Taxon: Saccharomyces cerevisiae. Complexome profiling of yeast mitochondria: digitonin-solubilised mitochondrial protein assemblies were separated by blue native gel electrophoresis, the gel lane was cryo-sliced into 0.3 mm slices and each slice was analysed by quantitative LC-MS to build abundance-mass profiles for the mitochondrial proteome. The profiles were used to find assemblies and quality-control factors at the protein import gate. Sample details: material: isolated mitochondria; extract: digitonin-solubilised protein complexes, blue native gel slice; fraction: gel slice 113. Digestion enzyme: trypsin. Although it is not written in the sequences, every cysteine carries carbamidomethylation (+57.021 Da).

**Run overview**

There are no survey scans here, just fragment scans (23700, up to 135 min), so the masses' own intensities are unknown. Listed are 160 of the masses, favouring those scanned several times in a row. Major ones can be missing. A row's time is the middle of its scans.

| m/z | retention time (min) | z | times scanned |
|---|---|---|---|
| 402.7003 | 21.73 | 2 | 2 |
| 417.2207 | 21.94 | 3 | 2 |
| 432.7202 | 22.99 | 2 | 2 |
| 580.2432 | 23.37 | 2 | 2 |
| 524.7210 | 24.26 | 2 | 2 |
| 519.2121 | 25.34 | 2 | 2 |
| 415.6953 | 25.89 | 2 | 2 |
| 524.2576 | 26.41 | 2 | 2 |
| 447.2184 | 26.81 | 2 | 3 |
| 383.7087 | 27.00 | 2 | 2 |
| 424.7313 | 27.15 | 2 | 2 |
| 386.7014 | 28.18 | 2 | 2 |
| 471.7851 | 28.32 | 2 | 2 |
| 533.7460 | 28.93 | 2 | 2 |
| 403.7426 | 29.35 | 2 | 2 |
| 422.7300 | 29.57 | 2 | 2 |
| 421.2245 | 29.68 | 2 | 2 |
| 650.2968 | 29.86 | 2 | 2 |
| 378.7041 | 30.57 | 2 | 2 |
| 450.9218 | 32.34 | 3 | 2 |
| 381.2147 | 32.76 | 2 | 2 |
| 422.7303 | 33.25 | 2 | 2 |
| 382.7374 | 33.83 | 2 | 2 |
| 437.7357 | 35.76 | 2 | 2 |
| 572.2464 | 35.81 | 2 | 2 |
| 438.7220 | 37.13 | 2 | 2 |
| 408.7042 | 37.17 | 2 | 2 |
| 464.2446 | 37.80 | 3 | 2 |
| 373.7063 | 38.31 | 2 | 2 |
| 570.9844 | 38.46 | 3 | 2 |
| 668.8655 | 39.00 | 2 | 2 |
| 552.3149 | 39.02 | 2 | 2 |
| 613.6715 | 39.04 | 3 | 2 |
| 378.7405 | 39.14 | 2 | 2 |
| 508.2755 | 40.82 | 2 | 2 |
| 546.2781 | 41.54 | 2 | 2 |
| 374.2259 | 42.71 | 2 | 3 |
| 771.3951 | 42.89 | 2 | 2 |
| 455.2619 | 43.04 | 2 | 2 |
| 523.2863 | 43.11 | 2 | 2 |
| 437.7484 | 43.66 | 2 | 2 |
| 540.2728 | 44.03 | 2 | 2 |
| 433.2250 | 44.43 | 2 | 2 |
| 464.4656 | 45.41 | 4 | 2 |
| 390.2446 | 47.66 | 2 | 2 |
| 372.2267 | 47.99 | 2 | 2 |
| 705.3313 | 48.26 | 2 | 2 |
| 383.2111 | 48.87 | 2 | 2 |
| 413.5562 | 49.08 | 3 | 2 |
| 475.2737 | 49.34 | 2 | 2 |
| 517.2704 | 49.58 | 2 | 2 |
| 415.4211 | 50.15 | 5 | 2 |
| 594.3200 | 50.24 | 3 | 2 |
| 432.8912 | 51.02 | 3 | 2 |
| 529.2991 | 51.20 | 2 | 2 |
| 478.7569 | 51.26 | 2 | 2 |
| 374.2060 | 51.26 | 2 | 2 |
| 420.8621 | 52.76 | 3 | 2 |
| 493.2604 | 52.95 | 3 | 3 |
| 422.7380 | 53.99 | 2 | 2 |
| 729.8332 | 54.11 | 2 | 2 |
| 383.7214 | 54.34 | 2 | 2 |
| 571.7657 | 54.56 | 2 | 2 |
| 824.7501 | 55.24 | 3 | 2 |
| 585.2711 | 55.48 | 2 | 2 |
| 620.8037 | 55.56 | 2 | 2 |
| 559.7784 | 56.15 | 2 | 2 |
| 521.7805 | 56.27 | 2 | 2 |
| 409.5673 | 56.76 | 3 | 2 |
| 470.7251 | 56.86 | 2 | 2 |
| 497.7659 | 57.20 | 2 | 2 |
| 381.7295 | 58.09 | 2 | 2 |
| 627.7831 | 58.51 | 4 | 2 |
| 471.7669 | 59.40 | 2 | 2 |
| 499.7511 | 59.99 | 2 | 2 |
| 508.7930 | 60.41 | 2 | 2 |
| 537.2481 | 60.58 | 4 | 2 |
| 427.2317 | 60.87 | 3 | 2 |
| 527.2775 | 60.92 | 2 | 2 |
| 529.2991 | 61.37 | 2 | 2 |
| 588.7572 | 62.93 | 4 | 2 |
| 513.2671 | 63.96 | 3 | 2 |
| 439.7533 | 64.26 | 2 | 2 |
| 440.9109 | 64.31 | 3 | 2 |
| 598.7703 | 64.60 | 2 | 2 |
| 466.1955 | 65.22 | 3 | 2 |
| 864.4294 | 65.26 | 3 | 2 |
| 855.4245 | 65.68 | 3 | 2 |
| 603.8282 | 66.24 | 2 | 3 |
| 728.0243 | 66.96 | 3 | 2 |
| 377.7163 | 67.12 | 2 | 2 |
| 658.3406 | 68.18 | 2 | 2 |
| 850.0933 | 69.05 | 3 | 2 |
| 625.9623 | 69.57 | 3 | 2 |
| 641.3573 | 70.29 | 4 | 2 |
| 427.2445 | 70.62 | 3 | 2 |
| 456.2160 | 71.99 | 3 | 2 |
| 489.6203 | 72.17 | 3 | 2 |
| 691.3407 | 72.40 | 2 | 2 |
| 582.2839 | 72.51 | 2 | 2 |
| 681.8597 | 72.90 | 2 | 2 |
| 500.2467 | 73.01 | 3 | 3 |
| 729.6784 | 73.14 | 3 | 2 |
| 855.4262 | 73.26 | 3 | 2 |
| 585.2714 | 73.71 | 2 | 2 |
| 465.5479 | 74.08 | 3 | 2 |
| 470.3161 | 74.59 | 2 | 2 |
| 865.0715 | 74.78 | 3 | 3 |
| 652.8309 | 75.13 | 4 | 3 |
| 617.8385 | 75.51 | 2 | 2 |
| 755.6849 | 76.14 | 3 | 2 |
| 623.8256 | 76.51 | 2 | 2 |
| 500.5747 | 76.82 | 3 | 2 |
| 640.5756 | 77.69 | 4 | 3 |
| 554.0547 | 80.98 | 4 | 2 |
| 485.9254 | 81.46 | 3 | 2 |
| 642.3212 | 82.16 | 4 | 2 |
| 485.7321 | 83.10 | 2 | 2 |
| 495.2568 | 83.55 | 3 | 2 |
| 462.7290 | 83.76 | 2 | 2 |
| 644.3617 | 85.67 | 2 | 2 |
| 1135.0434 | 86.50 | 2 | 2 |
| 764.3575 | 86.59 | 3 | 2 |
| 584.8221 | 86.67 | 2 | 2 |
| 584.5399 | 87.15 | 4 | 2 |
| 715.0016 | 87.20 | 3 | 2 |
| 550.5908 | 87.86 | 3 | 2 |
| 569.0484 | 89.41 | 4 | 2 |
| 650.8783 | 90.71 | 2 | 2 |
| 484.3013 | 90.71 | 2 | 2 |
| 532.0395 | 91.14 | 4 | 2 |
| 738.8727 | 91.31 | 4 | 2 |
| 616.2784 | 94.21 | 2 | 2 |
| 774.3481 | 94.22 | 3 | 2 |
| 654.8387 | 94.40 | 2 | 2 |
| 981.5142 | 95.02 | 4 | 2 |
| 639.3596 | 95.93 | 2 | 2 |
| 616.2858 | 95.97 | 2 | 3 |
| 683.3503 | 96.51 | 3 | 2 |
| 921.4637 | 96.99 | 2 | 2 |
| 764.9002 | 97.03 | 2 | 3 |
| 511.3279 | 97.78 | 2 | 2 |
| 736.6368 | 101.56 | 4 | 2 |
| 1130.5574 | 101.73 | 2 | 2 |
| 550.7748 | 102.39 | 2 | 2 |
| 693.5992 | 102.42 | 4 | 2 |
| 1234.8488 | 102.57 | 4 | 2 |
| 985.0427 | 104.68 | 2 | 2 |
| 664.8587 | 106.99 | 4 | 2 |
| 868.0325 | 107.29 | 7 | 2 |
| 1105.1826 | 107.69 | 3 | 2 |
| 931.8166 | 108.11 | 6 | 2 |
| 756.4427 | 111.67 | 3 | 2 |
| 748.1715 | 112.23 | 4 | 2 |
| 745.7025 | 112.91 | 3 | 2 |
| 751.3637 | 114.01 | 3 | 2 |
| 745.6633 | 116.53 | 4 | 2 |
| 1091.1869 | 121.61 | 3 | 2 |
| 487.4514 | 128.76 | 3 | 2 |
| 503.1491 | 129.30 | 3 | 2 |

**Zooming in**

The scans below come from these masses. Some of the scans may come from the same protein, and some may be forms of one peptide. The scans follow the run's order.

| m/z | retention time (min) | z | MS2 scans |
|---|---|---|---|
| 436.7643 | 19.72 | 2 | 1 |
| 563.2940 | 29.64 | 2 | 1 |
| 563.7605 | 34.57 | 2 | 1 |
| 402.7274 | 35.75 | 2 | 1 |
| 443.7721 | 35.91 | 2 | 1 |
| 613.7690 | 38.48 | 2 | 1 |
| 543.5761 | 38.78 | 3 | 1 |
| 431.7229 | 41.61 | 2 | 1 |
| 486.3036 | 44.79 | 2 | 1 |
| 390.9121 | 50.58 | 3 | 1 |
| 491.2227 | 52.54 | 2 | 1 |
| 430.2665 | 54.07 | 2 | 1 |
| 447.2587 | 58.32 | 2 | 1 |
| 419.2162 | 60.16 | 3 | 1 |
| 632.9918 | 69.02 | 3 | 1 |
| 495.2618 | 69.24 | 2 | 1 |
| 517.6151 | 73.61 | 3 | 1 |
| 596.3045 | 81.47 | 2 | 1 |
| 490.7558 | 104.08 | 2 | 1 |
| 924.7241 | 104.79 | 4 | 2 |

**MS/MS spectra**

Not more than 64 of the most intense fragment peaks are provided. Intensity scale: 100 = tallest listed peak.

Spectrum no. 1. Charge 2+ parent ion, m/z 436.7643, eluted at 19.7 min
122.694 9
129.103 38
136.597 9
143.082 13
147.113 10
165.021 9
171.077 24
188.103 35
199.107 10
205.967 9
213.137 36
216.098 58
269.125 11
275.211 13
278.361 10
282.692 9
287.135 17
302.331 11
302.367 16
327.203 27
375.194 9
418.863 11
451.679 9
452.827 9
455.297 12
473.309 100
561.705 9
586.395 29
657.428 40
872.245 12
Ions assigned: y1-H2O (129.103), y1 (147.113), a2 (188.103), PT internal (199.107), b2 (216.098), b3-H2O (269.125), y2 (275.211), b3 (287.135), PTK internal (327.203), y4-H2O (455.297), y4 (473.309), y5 (586.395), y6 (657.428)
Top candidate: NTAIPTKK
Chance of being right: 0.99

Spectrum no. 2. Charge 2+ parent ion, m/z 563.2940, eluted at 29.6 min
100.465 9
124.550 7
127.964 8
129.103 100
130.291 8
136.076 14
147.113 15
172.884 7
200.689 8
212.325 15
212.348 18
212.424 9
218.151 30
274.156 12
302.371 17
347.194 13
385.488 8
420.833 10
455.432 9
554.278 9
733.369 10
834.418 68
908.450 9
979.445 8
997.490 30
Ions assigned: y1-H2O (129.103), imm(Y) (136.076), y1 (147.113), y2 (218.151), b2-H2O (274.156), y3 (347.194), y7 (733.369), y8 (834.418), b8 (908.450), y9 (997.490)
Top candidate: KYTGSELEAK
Chance of being right: 0.99

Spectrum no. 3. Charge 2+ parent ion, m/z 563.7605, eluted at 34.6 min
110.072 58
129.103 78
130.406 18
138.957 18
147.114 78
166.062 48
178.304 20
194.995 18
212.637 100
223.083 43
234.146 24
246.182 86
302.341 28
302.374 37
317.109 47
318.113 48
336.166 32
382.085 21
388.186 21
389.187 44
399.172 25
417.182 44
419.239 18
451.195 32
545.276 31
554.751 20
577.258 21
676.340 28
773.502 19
Ions assigned: imm(H) (110.072), y1-H2O (129.103), y1 (147.114), b1 (166.062), b2 (223.083), SDN internal (317.109), b3 (336.166), b4 (451.195), p-H2O^2 (554.751), y5 (577.258)
Top candidate: (fo)-HGIDVSDNNK
Chance of being right: 0.90

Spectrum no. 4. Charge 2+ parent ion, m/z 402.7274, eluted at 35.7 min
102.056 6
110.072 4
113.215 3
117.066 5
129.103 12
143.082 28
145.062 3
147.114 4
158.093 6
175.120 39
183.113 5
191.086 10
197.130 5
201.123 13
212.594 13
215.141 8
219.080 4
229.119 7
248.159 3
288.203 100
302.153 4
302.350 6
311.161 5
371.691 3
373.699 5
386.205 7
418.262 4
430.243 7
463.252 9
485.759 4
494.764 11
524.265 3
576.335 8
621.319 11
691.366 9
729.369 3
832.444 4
Ions assigned: y1-H2O (129.103), y1 (147.114), a2 (201.123), b2 (229.119), y2 (248.159), y4 (463.252), y5 (576.335), y6 (691.366)
Top candidate: LDISQTK
Chance of being right: 0.90

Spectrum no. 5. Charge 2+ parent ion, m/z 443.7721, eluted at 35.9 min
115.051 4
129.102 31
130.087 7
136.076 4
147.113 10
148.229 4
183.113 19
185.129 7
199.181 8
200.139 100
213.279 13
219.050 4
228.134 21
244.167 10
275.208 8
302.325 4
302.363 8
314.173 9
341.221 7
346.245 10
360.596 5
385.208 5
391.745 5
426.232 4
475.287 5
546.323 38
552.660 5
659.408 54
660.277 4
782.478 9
Ions assigned: y1-H2O (129.102), y1-NH3 (130.087), y1 (147.113), LA internal (185.129), a2 (200.139), b2 (228.134), y2 (275.208), LAE internal (314.173), b3 (341.221), y3 (346.245), LAEA internal (385.208), y4 (475.287), y5 (546.323), y6 (659.408)
Top candidate: NLLAEAKK
Chance of being right: 0.99

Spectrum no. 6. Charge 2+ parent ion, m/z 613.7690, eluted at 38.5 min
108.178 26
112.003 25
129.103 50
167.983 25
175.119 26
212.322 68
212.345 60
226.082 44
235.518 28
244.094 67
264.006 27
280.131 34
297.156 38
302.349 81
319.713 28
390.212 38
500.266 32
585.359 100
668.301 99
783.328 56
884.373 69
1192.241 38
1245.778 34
Ions assigned: y1 (175.119), b2-H2O (226.082), b2 (244.094), y3 (390.212), y5 (668.301), y6 (783.328), y7 (884.373)
Top candidate: ENVTDYDSQR
Chance of being right: 0.99

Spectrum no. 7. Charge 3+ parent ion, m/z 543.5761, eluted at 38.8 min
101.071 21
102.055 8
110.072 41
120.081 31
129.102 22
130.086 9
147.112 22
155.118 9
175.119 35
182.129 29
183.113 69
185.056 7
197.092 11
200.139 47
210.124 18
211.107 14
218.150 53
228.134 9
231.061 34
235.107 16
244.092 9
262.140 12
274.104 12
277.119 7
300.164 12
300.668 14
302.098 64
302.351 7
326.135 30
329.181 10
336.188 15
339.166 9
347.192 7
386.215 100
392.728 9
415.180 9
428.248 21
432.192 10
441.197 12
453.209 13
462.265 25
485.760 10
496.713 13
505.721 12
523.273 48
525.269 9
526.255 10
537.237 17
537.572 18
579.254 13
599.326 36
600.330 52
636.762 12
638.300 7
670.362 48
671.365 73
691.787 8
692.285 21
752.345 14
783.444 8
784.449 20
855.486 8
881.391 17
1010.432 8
Ions assigned: nothing assigned
Top candidate: unidentified

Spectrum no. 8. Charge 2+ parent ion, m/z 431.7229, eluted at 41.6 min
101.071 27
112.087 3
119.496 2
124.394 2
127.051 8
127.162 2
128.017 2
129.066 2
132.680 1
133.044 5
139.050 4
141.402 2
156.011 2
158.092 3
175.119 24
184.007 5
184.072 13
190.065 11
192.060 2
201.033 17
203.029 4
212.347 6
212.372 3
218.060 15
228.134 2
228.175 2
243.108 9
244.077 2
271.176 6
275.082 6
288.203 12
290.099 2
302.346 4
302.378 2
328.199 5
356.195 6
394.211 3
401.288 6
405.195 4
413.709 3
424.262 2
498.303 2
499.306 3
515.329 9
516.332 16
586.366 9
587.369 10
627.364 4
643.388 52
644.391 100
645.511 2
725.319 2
Ions assigned: nothing assigned
Top candidate: unassigned
Seems to contain ions of: GCGANILR (2+, m/z 430.72): y1 (175.119), b2 (218.060), b3 (275.082), y2 (288.203), y3 (401.288), y4 (515.329), y5 (586.366), y6 (643.388)

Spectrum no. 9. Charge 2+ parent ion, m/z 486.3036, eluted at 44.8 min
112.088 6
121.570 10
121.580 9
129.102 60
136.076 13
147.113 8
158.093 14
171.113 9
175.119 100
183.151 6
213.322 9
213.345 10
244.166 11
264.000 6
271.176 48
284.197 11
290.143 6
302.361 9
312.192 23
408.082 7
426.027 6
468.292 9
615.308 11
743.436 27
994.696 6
Ions assigned: nothing assigned
Top candidate: unassigned

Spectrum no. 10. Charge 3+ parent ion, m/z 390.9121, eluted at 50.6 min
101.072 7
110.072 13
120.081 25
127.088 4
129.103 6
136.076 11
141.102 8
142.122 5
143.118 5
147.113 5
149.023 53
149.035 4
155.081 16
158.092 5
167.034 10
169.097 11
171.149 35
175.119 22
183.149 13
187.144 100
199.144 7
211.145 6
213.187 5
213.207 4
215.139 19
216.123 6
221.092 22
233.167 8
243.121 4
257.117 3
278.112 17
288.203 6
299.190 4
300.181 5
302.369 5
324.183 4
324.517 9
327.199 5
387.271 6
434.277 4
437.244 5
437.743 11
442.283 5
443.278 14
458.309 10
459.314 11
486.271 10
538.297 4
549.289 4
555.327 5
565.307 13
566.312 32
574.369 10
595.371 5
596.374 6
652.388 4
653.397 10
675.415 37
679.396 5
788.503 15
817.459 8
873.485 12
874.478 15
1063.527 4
Ions assigned: y1-NH3 (158.092), y1 (175.119), a2 (187.144), b2 (215.139), y8-H2O^2 (434.277), y8^2 (443.278), y5 (574.369), y6 (675.415), y7 (788.503)
Top candidate: TIAPITGTIKR
Chance of being right: 0.90

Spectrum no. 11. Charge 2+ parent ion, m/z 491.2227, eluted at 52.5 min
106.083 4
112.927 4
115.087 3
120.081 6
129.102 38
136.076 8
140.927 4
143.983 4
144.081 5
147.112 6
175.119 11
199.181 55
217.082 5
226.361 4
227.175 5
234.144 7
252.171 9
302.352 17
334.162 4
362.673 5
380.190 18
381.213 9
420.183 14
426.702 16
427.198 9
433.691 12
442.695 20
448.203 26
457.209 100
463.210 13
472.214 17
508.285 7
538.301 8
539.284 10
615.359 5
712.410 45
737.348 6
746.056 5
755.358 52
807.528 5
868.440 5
Ions assigned: nothing assigned
Top candidate: unknown

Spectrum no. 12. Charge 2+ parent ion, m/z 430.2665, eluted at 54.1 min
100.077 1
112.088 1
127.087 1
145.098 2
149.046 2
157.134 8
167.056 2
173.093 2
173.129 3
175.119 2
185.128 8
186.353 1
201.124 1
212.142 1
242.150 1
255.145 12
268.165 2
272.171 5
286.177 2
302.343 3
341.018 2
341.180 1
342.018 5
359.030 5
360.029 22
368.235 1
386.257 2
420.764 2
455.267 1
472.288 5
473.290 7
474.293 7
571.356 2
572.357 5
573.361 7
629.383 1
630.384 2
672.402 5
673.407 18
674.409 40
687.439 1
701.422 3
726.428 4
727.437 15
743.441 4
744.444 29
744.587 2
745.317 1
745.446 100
Ions assigned: a2 (145.098), b2 (173.093), b3-H2O (268.165), b3 (286.177), y6 (687.439)
Top candidate: ATLLQSVK
Chance of being right: 0.40

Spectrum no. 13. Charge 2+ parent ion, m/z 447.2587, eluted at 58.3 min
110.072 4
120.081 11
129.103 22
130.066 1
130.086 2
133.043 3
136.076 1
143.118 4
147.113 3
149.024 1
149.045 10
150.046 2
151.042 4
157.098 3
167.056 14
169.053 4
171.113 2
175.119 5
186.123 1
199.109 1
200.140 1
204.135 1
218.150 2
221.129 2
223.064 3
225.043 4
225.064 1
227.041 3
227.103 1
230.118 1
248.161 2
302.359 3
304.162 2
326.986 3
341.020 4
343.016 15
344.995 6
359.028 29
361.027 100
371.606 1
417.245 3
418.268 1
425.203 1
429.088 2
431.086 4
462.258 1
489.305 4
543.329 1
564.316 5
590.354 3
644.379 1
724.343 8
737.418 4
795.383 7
Ions assigned: imm(F) (120.081), a2 (129.103), y1-NH3 (130.086), y1 (147.113), b2 (157.098), y2 (248.161), y4 (418.268), y5 (489.305), y6 (590.354), y7 (737.418)
Top candidate: GVFTAGITK
Chance of being right: 0.99

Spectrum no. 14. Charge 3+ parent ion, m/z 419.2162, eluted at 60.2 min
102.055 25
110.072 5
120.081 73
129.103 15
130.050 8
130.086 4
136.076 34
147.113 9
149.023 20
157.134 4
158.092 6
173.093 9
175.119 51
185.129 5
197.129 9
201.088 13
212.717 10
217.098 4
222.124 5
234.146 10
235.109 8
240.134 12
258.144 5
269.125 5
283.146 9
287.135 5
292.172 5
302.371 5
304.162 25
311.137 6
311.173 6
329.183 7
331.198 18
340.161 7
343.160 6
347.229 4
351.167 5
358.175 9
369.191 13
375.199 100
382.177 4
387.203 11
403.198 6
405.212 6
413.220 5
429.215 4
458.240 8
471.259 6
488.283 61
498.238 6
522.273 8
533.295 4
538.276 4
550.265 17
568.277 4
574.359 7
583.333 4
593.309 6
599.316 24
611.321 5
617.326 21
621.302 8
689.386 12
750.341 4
Ions assigned: a1 (102.055), imm(F) (120.081), imm(Y) (136.076), LA-CO internal (157.134), y1-NH3 (158.092), AE-CO internal (173.093), y1 (175.119), LA internal (185.129), AE internal (201.088), YA internal (235.109), b2-H2O (240.134), b2 (258.144), FY-CO internal (283.146), y2-NH3 (287.135), y2 (304.162), FY internal (311.137), y3-NH3 (358.175), y3 (375.199), FYA internal (382.177), b3-H2O (387.203), b3 (405.212), y4-NH3 (471.259), y4 (488.283), b4-H2O (550.265), b4 (568.277), y5-H2O (599.316), y5 (617.326), b5-H2O (621.302), b6-H2O (750.341)
Top candidate: EKFYAELAER
Chance of being right: 0.99

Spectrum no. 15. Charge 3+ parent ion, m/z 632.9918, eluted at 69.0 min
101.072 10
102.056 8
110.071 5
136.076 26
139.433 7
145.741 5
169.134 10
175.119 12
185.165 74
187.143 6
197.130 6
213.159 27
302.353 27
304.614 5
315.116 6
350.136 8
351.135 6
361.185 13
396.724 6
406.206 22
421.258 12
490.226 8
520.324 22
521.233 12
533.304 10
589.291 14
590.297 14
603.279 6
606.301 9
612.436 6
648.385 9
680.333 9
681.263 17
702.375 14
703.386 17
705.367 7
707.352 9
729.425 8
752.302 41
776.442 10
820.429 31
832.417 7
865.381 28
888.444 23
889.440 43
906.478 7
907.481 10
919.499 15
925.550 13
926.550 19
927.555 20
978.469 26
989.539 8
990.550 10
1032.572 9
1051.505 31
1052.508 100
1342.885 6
Ions assigned: imm(H) (110.071), y1 (175.119), a2 (187.143), b2-H2O (197.130), y4 (406.206), y5 (521.233), PHGSNI internal (606.301), y6 (681.263), b7 (707.352), y7 (752.302), b8 (820.429), y8 (865.381), b9 (919.499), y9 (978.469)
Top candidate: TLPHGSNIVIIACDSGSR
Chance of being right: 0.99
Looks chimeric with: VIYGELVEGER (2+, m/z 632.33): b2 (213.159), y3 (361.185), y4 (490.226), y6 (702.375), y8 (888.444), y9 (1051.505)

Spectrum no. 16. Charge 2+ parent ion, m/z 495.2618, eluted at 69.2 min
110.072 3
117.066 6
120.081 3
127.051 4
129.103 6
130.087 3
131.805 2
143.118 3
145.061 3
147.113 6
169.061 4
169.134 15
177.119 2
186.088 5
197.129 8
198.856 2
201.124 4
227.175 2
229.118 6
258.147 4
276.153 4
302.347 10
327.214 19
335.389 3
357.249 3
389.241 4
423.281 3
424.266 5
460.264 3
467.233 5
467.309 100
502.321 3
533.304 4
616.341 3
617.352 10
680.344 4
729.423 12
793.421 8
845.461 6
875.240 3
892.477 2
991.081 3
Ions assigned: a2 (117.066), b2-H2O (127.051), y1-H2O (129.103), y1-NH3 (130.087), b2 (145.061), y1 (147.113), y2-H2O (258.147), y2 (276.153), y3 (389.241), y4 (502.321), y5 (617.352), y7 (845.461)
Top candidate: GSDLDLLEK
Chance of being right: 0.99

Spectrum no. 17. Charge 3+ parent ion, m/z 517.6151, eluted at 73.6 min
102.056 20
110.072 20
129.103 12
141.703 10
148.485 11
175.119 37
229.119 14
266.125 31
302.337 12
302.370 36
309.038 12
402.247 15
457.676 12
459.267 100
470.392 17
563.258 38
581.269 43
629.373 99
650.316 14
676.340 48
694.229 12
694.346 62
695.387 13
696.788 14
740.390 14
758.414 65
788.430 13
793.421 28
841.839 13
Ions assigned: imm(E) (102.056), imm(H) (110.072), y1 (175.119), VE internal (229.119), b2 (266.125), y3 (402.247), y4 (459.267), b5-H2O (563.258), b5 (581.269), y6 (629.373), b6-H2O (676.340), b6 (694.346), y7 (758.414), b7 (793.421)
Top candidate: HQVDTIVEGIGLNR
Chance of being right: 0.99

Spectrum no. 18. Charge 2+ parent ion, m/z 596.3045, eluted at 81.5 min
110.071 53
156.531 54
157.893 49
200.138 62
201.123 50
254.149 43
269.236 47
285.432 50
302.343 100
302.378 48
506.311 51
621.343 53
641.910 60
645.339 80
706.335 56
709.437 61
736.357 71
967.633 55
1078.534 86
Ions assigned: a2 (200.138), y4 (506.311), y5 (621.343), y6 (736.357), y9 (1078.534)
Top candidate: INDIDDAFLR
Chance of being right: 0.90

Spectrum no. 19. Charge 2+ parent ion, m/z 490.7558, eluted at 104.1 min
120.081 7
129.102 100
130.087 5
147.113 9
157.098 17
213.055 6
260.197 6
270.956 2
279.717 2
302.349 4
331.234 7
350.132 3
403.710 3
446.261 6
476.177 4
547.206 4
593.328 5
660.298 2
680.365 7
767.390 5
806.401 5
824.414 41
Ions assigned: nothing assigned
Top candidate: none found

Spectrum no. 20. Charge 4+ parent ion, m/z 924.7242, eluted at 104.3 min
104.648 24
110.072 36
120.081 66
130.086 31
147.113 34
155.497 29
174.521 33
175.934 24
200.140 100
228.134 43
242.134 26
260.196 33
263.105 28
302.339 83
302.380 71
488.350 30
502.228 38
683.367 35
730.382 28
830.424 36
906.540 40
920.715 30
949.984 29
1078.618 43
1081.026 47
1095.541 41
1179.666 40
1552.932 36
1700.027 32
Ions assigned: nothing assigned
Top candidate: not identified

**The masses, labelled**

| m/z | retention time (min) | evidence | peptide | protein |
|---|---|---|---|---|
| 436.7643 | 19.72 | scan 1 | NTAIPTKK | KAR2 |
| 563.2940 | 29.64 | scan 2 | KYTGSELEAK | YPR098C |
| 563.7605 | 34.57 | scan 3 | (fo)-HGIDVSDNNK | KAR2 |
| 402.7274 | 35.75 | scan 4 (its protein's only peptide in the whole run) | LDISQTK | HER1 (or a close relative) (rests on one peptide) |
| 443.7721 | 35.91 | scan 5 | NLLAEAKK | ATP16 (or a close relative) |
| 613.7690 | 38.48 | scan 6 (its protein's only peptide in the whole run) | ENVTDYDSQR | PET494 (rests on one peptide) |
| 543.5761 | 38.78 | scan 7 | unassigned | - |
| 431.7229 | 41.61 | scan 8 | unassigned | - |
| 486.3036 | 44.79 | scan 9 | unassigned | - |
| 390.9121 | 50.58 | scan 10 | TIAPITGTIKR | COX9 |
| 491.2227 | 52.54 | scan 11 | unassigned | - |
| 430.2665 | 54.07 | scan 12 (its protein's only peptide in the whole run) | ATLLQSVK (only a guess) | ALG14, if the peptide is right (rests on one peptide) |
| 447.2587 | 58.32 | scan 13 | GVFTAGITK | TAM41 |
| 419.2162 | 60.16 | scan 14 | EKFYAELAER | COX9 |
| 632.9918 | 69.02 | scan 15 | TLPHGSNIVIIACDSGSR | MCY1 |
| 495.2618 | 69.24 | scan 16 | GSDLDLLEK | TAM41 |
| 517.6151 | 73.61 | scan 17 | HQVDTIVEGIGLNR | MCY1 |
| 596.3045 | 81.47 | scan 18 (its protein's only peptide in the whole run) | INDIDDAFLR | MSP1 (rests on one peptide) |
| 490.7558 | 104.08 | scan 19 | unassigned | - |
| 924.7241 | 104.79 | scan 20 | unassigned | - |

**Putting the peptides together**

- Scans 1 and 3: 2 peptides of Endoplasmic reticulum chaperone BiP (KAR2, P16474). These scans cover residues 294-303 and 460-467 of its 682 residues.
- Scans 10 and 14: 2 peptides of Cytochrome c oxidase subunit 9, mitochondrial (COX9, P07255). These scans cover residues 2-12 and 45-54 of its 59 residues.
- Scans 13 and 16: 2 peptides of Phosphatidate cytidylyltransferase, mitochondrial (TAM41, P53230). These scans cover residues 63-71 and 361-369 of its 385 residues.
- Scans 15 and 17: 2 peptides of Putative mitochondrial cysteine synthase (MCY1, P53206). These scans cover residues 284-297 and 352-369 of its 393 residues.